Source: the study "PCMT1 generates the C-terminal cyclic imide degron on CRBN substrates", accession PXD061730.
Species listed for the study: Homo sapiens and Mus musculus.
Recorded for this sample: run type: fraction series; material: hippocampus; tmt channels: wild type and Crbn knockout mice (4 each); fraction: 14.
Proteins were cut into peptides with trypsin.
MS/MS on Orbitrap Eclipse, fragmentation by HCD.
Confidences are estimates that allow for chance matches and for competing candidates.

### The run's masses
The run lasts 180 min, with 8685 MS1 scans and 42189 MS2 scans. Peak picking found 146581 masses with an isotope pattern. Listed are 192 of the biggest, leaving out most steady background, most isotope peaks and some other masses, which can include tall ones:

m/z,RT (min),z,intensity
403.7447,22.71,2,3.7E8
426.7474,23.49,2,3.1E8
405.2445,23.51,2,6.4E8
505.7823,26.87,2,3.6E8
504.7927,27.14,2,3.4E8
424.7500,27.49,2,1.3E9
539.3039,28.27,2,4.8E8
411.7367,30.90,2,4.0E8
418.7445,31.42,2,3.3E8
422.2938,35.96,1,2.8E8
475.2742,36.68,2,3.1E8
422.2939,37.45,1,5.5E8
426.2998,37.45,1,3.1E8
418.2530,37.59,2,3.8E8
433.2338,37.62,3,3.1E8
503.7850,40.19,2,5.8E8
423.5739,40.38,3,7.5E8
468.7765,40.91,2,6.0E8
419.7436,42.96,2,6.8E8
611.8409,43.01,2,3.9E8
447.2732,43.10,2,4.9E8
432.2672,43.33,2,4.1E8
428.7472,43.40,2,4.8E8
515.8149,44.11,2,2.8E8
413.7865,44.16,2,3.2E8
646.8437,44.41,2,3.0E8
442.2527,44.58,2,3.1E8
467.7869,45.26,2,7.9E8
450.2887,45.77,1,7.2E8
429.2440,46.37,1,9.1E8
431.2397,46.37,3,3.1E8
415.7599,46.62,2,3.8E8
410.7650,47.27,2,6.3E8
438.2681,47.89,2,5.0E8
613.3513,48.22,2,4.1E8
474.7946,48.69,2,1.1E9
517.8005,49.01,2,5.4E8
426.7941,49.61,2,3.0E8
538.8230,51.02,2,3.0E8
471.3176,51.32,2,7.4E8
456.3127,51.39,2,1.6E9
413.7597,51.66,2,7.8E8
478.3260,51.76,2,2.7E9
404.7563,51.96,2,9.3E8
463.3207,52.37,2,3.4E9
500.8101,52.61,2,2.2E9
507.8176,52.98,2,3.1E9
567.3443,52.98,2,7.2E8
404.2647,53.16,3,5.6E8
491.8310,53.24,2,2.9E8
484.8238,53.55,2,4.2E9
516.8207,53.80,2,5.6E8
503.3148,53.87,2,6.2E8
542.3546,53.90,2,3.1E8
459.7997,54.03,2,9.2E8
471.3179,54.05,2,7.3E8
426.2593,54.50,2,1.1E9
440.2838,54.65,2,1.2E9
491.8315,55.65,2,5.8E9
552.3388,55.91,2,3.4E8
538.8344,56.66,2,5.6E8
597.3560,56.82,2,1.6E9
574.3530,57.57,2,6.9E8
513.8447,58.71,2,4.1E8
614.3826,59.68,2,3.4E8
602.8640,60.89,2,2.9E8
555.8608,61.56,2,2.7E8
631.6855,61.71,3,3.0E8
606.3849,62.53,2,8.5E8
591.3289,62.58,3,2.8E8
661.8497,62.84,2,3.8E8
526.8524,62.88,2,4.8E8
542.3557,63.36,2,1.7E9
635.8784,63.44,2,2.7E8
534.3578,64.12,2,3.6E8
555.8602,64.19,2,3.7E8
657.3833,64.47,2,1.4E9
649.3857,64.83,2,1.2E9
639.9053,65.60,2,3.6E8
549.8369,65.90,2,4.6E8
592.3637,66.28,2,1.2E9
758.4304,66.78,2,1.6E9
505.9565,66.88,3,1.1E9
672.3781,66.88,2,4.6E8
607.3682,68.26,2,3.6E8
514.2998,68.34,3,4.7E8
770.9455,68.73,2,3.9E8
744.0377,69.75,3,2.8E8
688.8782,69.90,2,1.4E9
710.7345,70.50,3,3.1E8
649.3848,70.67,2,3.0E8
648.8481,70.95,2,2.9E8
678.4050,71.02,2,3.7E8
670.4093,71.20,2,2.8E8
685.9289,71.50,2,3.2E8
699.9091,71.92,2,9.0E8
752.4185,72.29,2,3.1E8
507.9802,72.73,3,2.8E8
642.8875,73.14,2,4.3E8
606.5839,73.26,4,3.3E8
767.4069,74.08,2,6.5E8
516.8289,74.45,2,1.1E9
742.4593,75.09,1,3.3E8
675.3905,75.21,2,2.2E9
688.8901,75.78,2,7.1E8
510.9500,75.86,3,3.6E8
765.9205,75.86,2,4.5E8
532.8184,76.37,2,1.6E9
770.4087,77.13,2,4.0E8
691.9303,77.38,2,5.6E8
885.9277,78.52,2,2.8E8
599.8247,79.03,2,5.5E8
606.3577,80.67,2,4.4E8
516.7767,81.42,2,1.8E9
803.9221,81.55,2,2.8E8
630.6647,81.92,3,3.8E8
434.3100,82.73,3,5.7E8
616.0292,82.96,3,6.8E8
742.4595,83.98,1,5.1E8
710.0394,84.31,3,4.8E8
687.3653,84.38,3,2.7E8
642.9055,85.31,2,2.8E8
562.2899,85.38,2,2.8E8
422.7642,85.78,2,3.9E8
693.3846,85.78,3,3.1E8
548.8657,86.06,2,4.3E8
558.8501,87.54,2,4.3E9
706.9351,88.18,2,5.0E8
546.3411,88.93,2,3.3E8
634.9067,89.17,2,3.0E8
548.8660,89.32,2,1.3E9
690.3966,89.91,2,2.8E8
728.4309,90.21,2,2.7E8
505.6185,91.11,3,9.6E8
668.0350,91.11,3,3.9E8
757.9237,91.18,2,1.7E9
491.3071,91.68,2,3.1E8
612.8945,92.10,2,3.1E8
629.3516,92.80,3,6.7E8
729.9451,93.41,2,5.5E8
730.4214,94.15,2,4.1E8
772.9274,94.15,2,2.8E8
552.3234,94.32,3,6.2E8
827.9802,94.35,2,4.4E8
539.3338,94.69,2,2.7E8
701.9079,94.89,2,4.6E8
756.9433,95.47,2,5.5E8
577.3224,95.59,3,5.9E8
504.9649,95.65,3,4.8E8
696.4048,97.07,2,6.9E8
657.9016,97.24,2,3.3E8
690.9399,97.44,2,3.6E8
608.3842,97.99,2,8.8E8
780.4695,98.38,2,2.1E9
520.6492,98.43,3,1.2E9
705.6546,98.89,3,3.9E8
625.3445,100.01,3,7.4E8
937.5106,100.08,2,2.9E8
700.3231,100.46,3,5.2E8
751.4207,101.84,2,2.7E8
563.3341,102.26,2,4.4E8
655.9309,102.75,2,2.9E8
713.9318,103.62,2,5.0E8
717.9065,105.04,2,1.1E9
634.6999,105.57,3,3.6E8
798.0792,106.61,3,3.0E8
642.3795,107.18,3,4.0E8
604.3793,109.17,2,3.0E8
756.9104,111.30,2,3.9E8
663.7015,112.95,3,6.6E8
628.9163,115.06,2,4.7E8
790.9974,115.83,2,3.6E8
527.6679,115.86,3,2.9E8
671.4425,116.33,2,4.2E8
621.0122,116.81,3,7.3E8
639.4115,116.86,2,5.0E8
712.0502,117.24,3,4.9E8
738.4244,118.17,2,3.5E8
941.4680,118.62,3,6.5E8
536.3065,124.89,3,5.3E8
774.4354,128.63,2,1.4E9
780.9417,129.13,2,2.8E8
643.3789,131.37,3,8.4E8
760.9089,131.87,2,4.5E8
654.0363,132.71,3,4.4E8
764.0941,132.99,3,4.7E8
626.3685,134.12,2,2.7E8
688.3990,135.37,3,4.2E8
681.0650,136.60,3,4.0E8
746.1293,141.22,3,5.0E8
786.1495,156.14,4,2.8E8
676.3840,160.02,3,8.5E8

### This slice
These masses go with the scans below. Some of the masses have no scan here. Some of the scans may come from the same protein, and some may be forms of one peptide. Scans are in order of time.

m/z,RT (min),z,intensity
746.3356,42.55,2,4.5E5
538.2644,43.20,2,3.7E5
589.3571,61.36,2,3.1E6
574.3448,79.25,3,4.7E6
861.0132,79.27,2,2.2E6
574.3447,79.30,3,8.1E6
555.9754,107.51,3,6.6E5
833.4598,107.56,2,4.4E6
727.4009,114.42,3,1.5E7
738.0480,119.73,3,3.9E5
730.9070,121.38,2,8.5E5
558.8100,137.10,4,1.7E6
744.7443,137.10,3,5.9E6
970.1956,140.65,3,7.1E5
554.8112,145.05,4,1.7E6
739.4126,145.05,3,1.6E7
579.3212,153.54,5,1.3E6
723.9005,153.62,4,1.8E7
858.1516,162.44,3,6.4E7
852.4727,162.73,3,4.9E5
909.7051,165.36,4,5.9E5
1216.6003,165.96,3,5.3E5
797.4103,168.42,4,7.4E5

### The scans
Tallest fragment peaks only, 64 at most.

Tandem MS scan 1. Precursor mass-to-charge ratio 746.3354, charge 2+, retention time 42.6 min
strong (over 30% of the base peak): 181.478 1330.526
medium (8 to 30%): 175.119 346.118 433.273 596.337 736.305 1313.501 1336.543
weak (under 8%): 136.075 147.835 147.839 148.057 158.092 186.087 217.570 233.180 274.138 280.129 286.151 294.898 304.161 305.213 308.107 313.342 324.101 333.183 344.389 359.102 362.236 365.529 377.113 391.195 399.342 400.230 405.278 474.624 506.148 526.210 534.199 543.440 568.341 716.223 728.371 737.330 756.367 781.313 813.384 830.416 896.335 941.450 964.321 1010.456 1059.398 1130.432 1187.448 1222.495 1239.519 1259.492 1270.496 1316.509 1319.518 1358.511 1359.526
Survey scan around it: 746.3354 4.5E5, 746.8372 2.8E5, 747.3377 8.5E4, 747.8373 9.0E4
Suggested sequence: [TMTpro]-GAYC[Carbamidomethyl]GQC[Carbamidomethyl]SER (0.99)
Peaks accounted for:
175.119: y1
433.273: b2
596.337: b3
346.118: internal C[Carbamidomethyl]GQ
736.305: y6
362.236: b1
1130.432: y9
896.335: y7
756.367: b4
534.199: y4-17
813.384: b5
941.450: b6
568.341: a3
158.092: y1-17
1059.398: y8
136.075: immonium Y
304.161: y2
728.371: a4
391.195: y3
305.213: intact tag
377.113: internal C[Carbamidomethyl]SE
405.278: a2
359.102: internal C[Carbamidomethyl]SE-18
737.330: prec-18^2+
506.148: internal C[Carbamidomethyl]GQC[Carbamidomethyl]
286.151: y2-18

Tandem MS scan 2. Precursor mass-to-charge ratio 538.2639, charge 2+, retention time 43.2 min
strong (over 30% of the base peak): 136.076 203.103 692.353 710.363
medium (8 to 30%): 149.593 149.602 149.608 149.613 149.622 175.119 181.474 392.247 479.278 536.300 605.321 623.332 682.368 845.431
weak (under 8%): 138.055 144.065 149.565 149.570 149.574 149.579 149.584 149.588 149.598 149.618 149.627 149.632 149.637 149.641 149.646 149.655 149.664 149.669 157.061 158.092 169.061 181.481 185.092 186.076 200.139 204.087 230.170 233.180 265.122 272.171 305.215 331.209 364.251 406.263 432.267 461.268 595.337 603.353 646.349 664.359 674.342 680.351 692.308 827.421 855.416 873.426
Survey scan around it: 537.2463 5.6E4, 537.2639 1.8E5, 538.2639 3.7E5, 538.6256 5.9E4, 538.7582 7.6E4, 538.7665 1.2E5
Suggested sequence: [TMTpro]-SSGSSYPS (0.99)
Peaks accounted for:
203.103: y2
136.076: immonium Y
710.363: b5
692.353: b5-18
623.332: b4
682.368: a5
845.431: a6
392.247: b1
536.300: b3
479.278: b2
605.321: b4-18
595.337: a4
305.215: intact tag
873.426: b6
461.268: b2-18
855.416: b6-18
185.092: y2-18
364.251: a1

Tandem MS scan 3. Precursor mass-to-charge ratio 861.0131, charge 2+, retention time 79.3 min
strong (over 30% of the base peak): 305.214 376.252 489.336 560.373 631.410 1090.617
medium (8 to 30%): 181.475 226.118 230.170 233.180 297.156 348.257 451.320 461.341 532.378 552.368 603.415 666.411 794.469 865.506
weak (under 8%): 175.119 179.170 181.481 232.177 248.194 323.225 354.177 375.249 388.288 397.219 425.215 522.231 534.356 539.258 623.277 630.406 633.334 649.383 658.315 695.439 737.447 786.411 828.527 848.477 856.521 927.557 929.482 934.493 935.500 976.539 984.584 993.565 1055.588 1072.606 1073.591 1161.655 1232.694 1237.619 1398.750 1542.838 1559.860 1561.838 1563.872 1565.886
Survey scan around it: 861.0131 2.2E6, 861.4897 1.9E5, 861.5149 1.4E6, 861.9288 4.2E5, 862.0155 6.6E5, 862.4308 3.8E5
Suggested sequence: [TMTpro]-AIAAPQAGANTK[TMTpro] (0.99)
Peaks accounted for:
560.373: b3
376.252: b1
631.410: b4
489.336: b2
1090.617: y8
305.214: intact tag
348.257: a1
451.320: y1
794.469: y5
865.506: y6
552.368: y2
666.411: y3
461.341: a2
226.118: internal PQ
603.415: a4
297.156: internal APQ
532.378: a3
1161.655: y9
856.521: b6
737.447: y4
927.557: b7
539.258: internal PQAGAN
425.215: internal PQAGA
1232.694: y10
1072.606: y8-18
1073.591: y8-17
976.539: y7-17
649.383: y3-17
354.177: internal PQAG
993.565: y7
828.527: a6
848.477: y6-17
984.584: b8
534.356: y2-18

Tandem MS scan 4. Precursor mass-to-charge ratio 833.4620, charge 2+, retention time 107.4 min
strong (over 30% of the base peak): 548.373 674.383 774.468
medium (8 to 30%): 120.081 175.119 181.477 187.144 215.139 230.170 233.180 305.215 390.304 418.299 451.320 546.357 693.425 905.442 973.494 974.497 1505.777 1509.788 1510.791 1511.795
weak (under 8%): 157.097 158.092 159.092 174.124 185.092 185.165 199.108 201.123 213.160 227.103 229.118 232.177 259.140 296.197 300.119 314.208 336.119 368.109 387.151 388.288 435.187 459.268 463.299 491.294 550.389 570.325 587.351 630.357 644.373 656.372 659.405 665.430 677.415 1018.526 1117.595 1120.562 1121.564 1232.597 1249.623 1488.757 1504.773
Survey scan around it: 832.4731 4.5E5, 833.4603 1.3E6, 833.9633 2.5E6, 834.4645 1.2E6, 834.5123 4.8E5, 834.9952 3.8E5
Suggested sequence: [TMTpro]-LQFPSDSPTLTR (0.99)
Peaks accounted for:
674.383: y6
305.215: intact tag
418.299: b1
546.357: b2
175.119: y1
390.304: a1
974.497: y9 iso1
973.494: y9
693.425: b3
120.081: immonium F
587.351: y5
387.151: internal PSDS
656.372: y6-18
300.119: internal PSD
1121.564: y10 iso1
1120.562: y10
665.430: a3
259.140: y2-17
570.325: y5-17
158.092: y1-17

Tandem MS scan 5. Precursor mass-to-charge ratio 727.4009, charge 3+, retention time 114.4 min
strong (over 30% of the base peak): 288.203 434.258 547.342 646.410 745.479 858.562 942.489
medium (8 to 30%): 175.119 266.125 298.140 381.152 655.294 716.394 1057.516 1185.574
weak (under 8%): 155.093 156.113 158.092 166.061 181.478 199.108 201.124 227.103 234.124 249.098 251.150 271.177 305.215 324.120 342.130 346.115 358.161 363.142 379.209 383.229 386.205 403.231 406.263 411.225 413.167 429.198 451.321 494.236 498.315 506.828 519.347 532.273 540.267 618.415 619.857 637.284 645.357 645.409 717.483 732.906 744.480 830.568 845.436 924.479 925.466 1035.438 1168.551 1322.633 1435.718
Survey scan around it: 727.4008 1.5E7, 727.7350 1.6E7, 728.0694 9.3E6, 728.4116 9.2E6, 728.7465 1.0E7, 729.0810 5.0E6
Suggested sequence: [TMTpro]-EIVVIHQDPEALEDIR (0.99)
Peaks accounted for:
288.203: y2
942.489: y8
646.410: b3
745.479: b4
547.342: b2
434.258: b1
858.562: b5
175.119: y1
716.394: y6
381.152: internal HQD
298.140: internal PEA
1057.516: y9
655.294: internal PEALED
1185.574: y10
266.125: internal HQ
1322.633: y11
227.103: internal PE
618.415: a3
619.857: b8^2+
271.177: y2-17
519.347: a2
717.483: a4
403.231: y3
251.150: internal IH
1168.551: y10-17
845.436: y7
406.263: a1
925.466: y8-17
645.357: y5
158.092: y1-17
1435.718: y12
498.315: b6^2+
411.225: internal PEAL
494.236: internal IHQD
358.161: internal LED
830.568: a5
386.205: y3-17
413.167: internal DPEA
342.130: internal DPE
199.108: internal PE-28
540.267: internal PEALE
924.479: y8-18
429.198: internal ALED
732.906: b10^2+
324.120: internal DPE-18
379.209: internal IHQ
532.273: y4
305.215: intact tag

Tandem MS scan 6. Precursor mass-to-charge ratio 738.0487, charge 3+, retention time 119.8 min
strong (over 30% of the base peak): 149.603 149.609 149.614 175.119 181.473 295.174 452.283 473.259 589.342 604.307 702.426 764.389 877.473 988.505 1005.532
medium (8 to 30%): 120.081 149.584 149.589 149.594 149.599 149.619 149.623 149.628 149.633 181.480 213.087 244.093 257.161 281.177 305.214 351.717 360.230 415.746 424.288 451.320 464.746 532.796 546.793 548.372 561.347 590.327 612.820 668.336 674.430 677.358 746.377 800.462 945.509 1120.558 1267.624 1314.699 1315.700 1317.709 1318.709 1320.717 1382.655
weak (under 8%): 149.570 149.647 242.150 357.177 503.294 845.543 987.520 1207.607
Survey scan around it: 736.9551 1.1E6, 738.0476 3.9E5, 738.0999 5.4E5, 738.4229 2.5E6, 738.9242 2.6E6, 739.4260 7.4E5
Suggested sequence: [TMTpro]-FHLQDFDQLSSSSAAVR (0.99)
Peaks accounted for:
589.342: b2
452.283: b1
764.389: y8
473.259: b5^2+
295.174: b2^2+
877.473: y9
1005.532: y10
604.307: b7^2+
988.505: y10-17
175.119: y1
702.426: b3
561.347: a2
677.358: y7
1120.558: y11
424.288: a1
1267.624: y12
415.746: b4^2+
305.214: intact tag
1382.655: y13
590.327: y6
244.093: internal QD
120.081: immonium F
351.717: b3^2+
257.161: y2-17
674.430: a3
668.336: b8^2+
746.377: y8-18
464.746: b5-17^2+
546.793: b6^2+
945.509: b5
357.177: internal LQD
242.150: internal LQ
503.294: y5
987.520: y10-18
1207.607: b7

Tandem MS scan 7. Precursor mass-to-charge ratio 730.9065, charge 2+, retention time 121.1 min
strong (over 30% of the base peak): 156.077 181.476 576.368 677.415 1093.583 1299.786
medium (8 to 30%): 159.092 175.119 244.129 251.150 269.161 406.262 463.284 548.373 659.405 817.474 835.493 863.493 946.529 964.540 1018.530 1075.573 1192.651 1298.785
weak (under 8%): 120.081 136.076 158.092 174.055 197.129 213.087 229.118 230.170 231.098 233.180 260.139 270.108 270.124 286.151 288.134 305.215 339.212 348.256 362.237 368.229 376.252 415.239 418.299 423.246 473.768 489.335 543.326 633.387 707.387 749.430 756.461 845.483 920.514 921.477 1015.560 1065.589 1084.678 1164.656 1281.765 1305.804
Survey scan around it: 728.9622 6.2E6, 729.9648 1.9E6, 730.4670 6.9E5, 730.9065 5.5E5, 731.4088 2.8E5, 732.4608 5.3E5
Suggested sequence: [TMTpro]-TGITWTEVLH (0.99)
Peaks accounted for:
156.077: y1
677.415: b4
576.368: b3
1093.583: b7
159.092: immonium W
269.161: y2
946.529: b6-18
659.405: b4-18
548.373: a3
964.540: b6
463.284: b2
863.493: b5
1075.573: b7-18
406.262: b1
1192.651: b8
251.150: y2-18
845.483: b5-18
305.215: intact tag
231.098: internal TE
1164.656: a8
1065.589: a7
368.229: y3
229.118: internal EV
213.087: internal TE-18
288.134: internal TW
260.139: internal TW-28
270.124: internal TW-18

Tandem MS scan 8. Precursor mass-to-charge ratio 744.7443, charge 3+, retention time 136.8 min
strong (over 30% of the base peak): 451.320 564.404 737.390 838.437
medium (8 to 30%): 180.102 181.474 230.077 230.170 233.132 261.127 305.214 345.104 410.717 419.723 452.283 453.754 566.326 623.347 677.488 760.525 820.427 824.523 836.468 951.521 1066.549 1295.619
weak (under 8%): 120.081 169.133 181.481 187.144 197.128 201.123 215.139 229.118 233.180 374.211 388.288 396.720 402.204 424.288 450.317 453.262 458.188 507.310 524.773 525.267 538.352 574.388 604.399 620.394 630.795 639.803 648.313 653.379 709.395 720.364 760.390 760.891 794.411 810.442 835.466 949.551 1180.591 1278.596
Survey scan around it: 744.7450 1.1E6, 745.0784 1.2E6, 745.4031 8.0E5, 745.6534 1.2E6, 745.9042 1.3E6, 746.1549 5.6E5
Suggested sequence: [TMTpro]-FNGNTLDNDIM[Oxidation]LIK[TMTpro] (0.99)
Peaks accounted for:
451.320: y1
564.404: y2
737.390: b4
838.437: b5
677.488: y3
452.283: b1
760.525: y4-64
1295.619: b9
305.214: intact tag
566.326: b2
623.347: b3
951.521: b6
820.427: b5-18
1066.549: b7
233.132: internal IM[Oxidation]-28
345.104: internal DND
230.077: internal DN
261.127: internal IM[Oxidation]
824.523: y4
1278.596: b9-17
120.081: immonium F
810.442: a5
424.288: a1
458.188: internal LDND
709.395: a4
229.118: internal LD
197.128: internal TL-18
374.211: internal IM[Oxidation]L
201.123: internal LD-28
720.364: b4-17
187.144: internal TL-28
1180.591: b8
215.139: internal TL

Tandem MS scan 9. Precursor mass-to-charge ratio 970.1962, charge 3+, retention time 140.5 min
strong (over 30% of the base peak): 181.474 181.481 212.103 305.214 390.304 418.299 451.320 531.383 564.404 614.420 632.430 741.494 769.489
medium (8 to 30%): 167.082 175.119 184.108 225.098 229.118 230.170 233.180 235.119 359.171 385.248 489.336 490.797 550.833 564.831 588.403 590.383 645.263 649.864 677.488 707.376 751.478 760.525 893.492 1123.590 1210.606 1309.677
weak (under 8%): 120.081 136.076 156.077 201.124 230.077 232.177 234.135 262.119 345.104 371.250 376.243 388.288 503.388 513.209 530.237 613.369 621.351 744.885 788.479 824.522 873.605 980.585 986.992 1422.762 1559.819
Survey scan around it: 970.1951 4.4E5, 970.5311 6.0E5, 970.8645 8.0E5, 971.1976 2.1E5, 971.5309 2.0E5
Relative to scan 8, this peptide measures about 676.36 Da heavier. The peaks in common include that scan's y1, y2, y3 and y4.
Suggested sequence: [TMTpro]-IITHPNFNGN[Deamidated]TLDNDIM[Oxidation]LIK[TMTpro] (0.85); else [TMTpro]-IITHPNFN[Deamidated]GNTLDNDIM[Oxidation]LIK[TMTpro] (0.05)
Too few site-determining ions to place the modification firmly.
Peaks accounted for, assuming the first:
418.299: b1
632.430: b3
451.320: y1
531.383: b2
564.404: y2
390.304: a1
769.489: b4
212.103: internal PN
305.214: intact tag
614.420: b3-18
741.494: a4
677.488: y3
760.525: y4-64
751.478: b4-18
359.171: internal PNF
490.797: b6^2+
184.108: internal PN-28
649.864: b9^2+
645.263: internal PNFNGN[Deamidated]
707.376: b10^2+
235.119: internal HP
385.248: b4^2+
229.118: internal LD
120.081: immonium F
201.124: internal LD-28
873.605: y5-64
345.104: internal DND
262.119: internal NF
621.351: b8^2+
376.243: b4-18^2+
530.237: internal PNFNG
503.388: a2
980.585: b6
824.522: y4
230.077: internal DN

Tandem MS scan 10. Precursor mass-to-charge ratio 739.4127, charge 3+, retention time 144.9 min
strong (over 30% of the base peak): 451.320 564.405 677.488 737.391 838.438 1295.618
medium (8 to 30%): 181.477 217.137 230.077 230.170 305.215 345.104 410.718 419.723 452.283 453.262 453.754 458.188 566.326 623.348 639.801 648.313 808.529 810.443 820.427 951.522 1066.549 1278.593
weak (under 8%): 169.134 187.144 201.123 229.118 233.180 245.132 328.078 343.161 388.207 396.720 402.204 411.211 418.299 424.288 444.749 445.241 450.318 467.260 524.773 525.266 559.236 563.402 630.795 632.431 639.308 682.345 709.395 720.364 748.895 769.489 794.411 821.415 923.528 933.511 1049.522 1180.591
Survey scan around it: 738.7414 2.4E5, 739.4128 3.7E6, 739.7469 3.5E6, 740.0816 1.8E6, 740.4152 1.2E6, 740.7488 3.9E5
Compared with scan 8, the neutral mass is about 15.99 Da lighter. Shared peaks include scan 8's b5, b6, b7, b8, b9, y1, y2 and y3. Moved by the same mass: scan 8's y4 to 808.529.
Suggested sequence: [TMTpro]-FNGNTLDNDIMLIK[TMTpro] (0.99)
Peaks accounted for:
451.320: y1
564.405: y2
838.438: b5
737.391: b4
1295.618: b9
677.488: y3
808.529: y4
452.283: b1
820.427: b5-18
623.348: b3
566.326: b2
951.522: b6
1066.549: b7
345.104: internal DND
230.077: internal DN
305.215: intact tag
217.137: internal IM-28
810.443: a5
458.188: internal LDND
1278.593: b9-17
821.415: b5-17
709.395: a4
229.118: internal LD
424.288: a1
245.132: internal IM
201.123: internal LD-28
343.161: internal LDN
933.511: b6-18
1180.591: b8
720.364: b4-17
923.528: a6
1049.522: b7-17

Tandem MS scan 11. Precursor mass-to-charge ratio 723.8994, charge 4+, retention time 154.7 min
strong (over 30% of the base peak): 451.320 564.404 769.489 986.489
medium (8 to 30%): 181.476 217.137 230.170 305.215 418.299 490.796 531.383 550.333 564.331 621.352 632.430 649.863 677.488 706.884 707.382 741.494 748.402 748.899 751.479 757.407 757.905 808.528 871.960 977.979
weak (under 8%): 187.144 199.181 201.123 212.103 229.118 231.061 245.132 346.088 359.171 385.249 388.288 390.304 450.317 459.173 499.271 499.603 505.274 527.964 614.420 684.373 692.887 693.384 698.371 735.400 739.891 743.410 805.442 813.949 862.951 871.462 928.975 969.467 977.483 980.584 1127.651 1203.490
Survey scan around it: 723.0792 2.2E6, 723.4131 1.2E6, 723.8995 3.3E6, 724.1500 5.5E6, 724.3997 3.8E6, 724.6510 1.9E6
Relative to scan 9, this peptide measures about 16.00 Da lighter. The peaks in common include that scan's b4^2+, b6, b6^2+, b8^2+, b9^2+, y1, y2 and y3. Moved by the same mass: scan 9's y4 to 808.528.
Suggested sequence: [TMTpro]-IITHPNFNGNTLDN[Deamidated]DIMLIK[TMTpro] (0.95)
Peaks accounted for:
451.320: y1
564.404: y2
769.489: b4
986.489: b15^2+
748.899: b11-17^2+
707.382: b10^2+ iso1
632.430: b3
677.488: y3
706.884: b10^2+
748.402: b11-18^2+
757.905: b11^2+ iso1
418.299: b1
808.528: y4
757.407: b11^2+
490.796: b6^2+
741.494: a4
531.383: b2
977.979: b15-17^2+
564.331: b7^2+
649.863: b9^2+
217.137: internal IM-28
621.352: b8^2+
871.960: b13^2+ iso1
751.479: b4-18
305.215: intact tag
614.420: b3-18
698.371: b10-17^2+
871.462: b13^2+
212.103: internal PN
385.249: b4^2+
245.132: internal IM
346.088: internal DN[Deamidated]D
805.442: b12-17^2+
390.304: a1
231.061: internal DN[Deamidated]
977.483: b15-18^2+
928.975: b14^2+
980.584: b6
813.949: b12^2+
201.123: internal LD-28
359.171: internal PNF
862.951: b13-17^2+
229.118: internal LD
1127.651: b7
459.173: internal LDN[Deamidated]D

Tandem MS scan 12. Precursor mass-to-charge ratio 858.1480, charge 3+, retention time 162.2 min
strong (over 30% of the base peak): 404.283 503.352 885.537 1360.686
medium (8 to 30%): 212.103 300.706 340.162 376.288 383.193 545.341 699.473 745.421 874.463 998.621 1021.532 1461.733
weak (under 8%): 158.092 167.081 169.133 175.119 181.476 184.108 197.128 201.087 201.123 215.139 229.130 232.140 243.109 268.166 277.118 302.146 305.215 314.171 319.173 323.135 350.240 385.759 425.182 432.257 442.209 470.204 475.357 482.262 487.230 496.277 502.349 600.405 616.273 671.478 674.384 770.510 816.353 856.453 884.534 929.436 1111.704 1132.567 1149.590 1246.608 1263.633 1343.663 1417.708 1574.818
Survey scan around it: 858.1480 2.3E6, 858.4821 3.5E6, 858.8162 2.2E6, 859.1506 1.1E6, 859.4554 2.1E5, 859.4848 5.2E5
Suggested sequence: [TMTpro]-VVPVADIITPNQFEAELLSGR (0.99)
Peaks accounted for:
503.352: b2
885.537: b6
404.283: b1
1360.686: y12
383.193: internal PVAD
699.473: b4
745.421: y7
1021.532: y9
874.463: y8
545.341: y5
1461.733: y13
340.162: internal PNQ
376.288: a1
212.103: internal PN
998.621: b7
319.173: y3
1263.633: y11
1149.590: y10
432.257: y4
674.384: y6
770.510: b5
169.133: internal VP-28
1574.818: y14
475.357: a2
305.215: intact tag
1132.567: y10-17
197.128: internal VP
215.139: internal IT
1343.663: y12-17
175.119: y1
1246.608: y11-17
232.140: y2
671.478: a4
201.123: internal LS
268.166: internal PVA
243.109: internal NQ
302.146: y3-17
616.273: internal PNQFE
856.453: y8-18
1111.704: b8
158.092: y1-17
487.230: internal PNQF
314.171: internal AEL
201.087: internal EA
184.108: internal PN-28
496.277: internal PVADI
277.118: internal FE
600.405: b3

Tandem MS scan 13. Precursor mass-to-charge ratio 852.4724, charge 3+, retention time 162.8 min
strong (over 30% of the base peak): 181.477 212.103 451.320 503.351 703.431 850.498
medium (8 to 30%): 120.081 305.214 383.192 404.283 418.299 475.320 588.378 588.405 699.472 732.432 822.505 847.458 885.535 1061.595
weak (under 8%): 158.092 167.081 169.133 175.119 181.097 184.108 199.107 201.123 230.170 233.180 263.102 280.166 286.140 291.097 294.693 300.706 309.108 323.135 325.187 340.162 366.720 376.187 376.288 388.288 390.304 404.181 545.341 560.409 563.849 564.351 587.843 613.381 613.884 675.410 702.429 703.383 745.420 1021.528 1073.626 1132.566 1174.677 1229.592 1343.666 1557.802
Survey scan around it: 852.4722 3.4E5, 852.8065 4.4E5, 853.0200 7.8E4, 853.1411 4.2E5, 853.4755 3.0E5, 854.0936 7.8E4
Suggested sequence: [TMTpro]-VVPVADIITPNQ[Ammonia-loss]FEAELLSGR (0.45); else [TMTpro]-VVPVADIITPN[Ammonia-loss]QFEAELLSGR (0.30); else none of these (0.25)
Too few site-determining ions to place the modification firmly.
Peaks accounted for, assuming the first:
503.351: b2
120.081: immonium F
885.535: b6
404.283: b1
305.214: intact tag
383.192: internal PVAD
699.472: b4
376.288: a1
1132.566: y10
1343.666: y12
175.119: y1
545.341: y5
745.420: y7
1021.528: y9
1557.802: y14
323.135: internal PNQ[Ammonia-loss]
158.092: y1-17
286.140: internal VAD

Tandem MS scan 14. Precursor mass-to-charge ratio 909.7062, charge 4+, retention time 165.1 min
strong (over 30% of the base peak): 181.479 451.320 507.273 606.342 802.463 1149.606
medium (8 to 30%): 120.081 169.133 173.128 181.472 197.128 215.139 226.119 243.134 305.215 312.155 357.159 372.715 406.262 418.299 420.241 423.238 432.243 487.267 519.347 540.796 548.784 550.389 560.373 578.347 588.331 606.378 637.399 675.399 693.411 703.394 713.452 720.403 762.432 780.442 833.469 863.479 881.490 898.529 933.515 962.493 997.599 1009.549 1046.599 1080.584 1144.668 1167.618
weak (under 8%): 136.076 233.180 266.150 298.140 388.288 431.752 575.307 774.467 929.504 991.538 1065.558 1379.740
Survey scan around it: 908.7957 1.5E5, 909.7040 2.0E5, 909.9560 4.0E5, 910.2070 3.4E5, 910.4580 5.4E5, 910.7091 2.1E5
Suggested sequence: [TMTpro]-DSVPVC[Carbamidomethyl]PVDASGC[Carbamidomethyl]FTEEVTHFVGQYVK[TMTpro] (0.90)
Peaks accounted for:
606.342: b3
451.320: y1
507.273: b2
802.463: b5
578.347: a3
312.155: internal PVD
898.529: y5
357.159: internal PVC[Carbamidomethyl]
420.241: b1
962.493: b6
713.452: y3
550.389: y2
305.215: intact tag
588.331: b3-18
120.081: immonium F
703.394: b4
675.399: a4
1144.668: y7
997.599: y6
774.467: a5
136.076: immonium Y

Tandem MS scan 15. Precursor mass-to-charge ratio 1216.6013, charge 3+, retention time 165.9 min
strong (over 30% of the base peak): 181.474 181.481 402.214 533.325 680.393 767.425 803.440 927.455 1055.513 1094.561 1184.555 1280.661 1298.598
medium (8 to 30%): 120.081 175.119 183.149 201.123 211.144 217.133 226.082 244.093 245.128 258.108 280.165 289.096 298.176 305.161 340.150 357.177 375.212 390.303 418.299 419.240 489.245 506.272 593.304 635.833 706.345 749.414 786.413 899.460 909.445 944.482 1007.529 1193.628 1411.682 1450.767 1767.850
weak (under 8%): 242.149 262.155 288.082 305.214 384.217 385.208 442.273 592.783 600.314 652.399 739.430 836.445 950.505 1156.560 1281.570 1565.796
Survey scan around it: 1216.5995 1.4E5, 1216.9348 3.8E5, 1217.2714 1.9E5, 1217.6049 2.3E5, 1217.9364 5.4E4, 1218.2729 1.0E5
Suggested sequence: [TMTpro]-LDFSC[Carbamidomethyl]QENLLQDLSDDGISVSGFPLSSPFR (0.99)
Peaks accounted for:
533.325: b2
803.440: y7
1094.561: y10
1280.661: y12
767.425: b4
680.393: b3
402.214: y3-17
927.455: b5
1298.598: b8
1184.555: b7
1055.513: b6
1007.529: y9
1450.767: y14
175.119: y1
418.299: b1
749.414: b4-18
419.240: y3
506.272: y4
1411.682: b9
183.149: internal PL-28
244.093: internal EN
120.081: immonium F
357.177: internal ENL
1193.628: y11
899.460: a5
305.161: y2-17
786.413: y7-17
211.144: internal PL
245.128: y4-17^2+
593.304: y5
489.245: y4-17
289.096: internal C[Carbamidomethyl]Q
298.176: internal PLS
909.445: b5-18
226.082: internal EN-18
1767.850: b12
390.303: a1
201.123: internal LS
280.165: internal PLS-18
258.108: internal QE
652.399: a3
1281.570: b8-17
950.505: y8
385.208: internal PLSS
242.149: internal LQ
288.082: internal DDG
1565.796: y15
739.430: a4
305.214: intact tag
1156.560: a7

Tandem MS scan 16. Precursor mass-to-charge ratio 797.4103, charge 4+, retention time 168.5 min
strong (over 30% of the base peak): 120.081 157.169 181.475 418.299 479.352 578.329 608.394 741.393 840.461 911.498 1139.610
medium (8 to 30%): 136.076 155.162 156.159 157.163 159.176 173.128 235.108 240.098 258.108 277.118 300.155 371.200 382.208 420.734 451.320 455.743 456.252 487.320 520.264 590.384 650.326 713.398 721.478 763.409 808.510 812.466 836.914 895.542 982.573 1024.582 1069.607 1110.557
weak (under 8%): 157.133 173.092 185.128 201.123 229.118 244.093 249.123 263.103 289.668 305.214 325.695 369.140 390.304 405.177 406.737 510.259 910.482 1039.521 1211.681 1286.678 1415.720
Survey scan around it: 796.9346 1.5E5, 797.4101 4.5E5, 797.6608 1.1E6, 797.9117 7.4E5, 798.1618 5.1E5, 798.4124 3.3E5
Suggested sequence: [TMTpro]-LC[Carbamidomethyl]YVALDFEQEMATVASSSSLEK[TMTpro] (0.99)
Peaks accounted for:
741.393: b3
578.329: b2
911.498: b5
840.461: b4
1139.610: b7
120.081: immonium F
418.299: b1
136.076: immonium Y
1024.582: b6
258.108: internal EQ
277.118: internal FE
713.398: a3
240.098: internal EQ-18
451.320: y1
235.108: internal DF-28
300.155: internal ALD
812.466: a4
173.128: internal TV-28
305.214: intact tag
1415.720: b9
390.304: a1
1286.678: b8
173.092: internal AT
249.123: internal FE-28
229.118: internal LD
185.128: internal AL
1211.681: y9
263.103: internal DF
201.123: internal TV
405.177: internal FEQ
157.133: internal AL-28

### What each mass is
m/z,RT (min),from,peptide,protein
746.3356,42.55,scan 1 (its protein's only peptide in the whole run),[TMTpro]-GAYC[Carbamidomethyl]GQC[Carbamidomethyl]SER,Prkcz (rests on one peptide)
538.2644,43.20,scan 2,[TMTpro]-SSGSSYPS,"Trypsin (P00761) of Sus scrofa, a contaminant"
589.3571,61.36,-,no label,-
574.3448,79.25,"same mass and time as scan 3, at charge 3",[TMTpro]-AIAAPQAGANTK[TMTpro],Zc2hc1a
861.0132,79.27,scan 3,[TMTpro]-AIAAPQAGANTK[TMTpro],Zc2hc1a
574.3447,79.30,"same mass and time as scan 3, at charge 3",[TMTpro]-AIAAPQAGANTK[TMTpro],Zc2hc1a
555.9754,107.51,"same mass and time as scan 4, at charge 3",[TMTpro]-LQFPSDSPTLTR,Tbce
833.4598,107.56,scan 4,[TMTpro]-LQFPSDSPTLTR,Tbce
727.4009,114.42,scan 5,[TMTpro]-EIVVIHQDPEALEDIR,Iars1
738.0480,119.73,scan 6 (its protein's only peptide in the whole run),[TMTpro]-FHLQDFDQLSSSSAAVR,Tmem17 (rests on one peptide)
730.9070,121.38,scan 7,[TMTpro]-TGITWTEVLH,Tbce
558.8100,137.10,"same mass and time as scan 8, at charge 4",[TMTpro]-FNGNTLDNDIM[Oxidation]LIK[TMTpro],"Trypsin (P00761) of Sus scrofa, a contaminant"
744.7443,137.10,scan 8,[TMTpro]-FNGNTLDNDIM[Oxidation]LIK[TMTpro],"Trypsin (P00761) of Sus scrofa, a contaminant"
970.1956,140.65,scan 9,[TMTpro]-IITHPNFNGN[Deamidated]TLDNDIM[Oxidation]LIK[TMTpro] (site uncertain),"Trypsin (P00761) of Sus scrofa, a contaminant"
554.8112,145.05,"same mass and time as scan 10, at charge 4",[TMTpro]-FNGNTLDNDIMLIK[TMTpro],"Trypsin (P00761) of Sus scrofa, a contaminant"
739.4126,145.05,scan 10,[TMTpro]-FNGNTLDNDIMLIK[TMTpro],"Trypsin (P00761) of Sus scrofa, a contaminant"
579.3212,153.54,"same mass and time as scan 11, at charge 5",[TMTpro]-IITHPNFNGNTLDN[Deamidated]DIMLIK[TMTpro],"Trypsin (P00761) of Sus scrofa, a contaminant"
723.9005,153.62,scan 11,[TMTpro]-IITHPNFNGNTLDN[Deamidated]DIMLIK[TMTpro],"Trypsin (P00761) of Sus scrofa, a contaminant"
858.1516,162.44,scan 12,[TMTpro]-VVPVADIITPNQFEAELLSGR,Pdxk
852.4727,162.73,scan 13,[TMTpro]-VVPVADIITPNQ[Ammonia-loss]FEAELLSGR (only a guess),"Pdxk, if the peptide is right"
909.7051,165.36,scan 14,[TMTpro]-DSVPVC[Carbamidomethyl]PVDASGC[Carbamidomethyl]FTEEVTHFVGQYVK[TMTpro],Iars1
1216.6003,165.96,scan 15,[TMTpro]-LDFSC[Carbamidomethyl]QENLLQDLSDDGISVSGFPLSSPFR,Trappc9
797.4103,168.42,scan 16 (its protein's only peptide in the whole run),[TMTpro]-LC[Carbamidomethyl]YVALDFEQEMATVASSSSLEK[TMTpro],POTEF (rests on one peptide)

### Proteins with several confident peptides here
- Scans 2, 8, 9, 10 and 11: 3 peptides of Trypsin (P00761, Sus scrofa), a common contaminant. These scans cover residues 78-97 and 134-141 of its 231 residues.
- Scans 4 and 7: 2 peptides of Tubulin-specific chaperone E (Tbce, Q8CIV8). These scans cover residues 191-202 and 215-224 of its 524 residues.
- Scans 5 and 14: 2 peptides of Isoleucine--tRNA ligase, cytoplasmic (Iars1, Q8BU30). These scans cover residues 345-371 and 849-864 of its 1262 residues.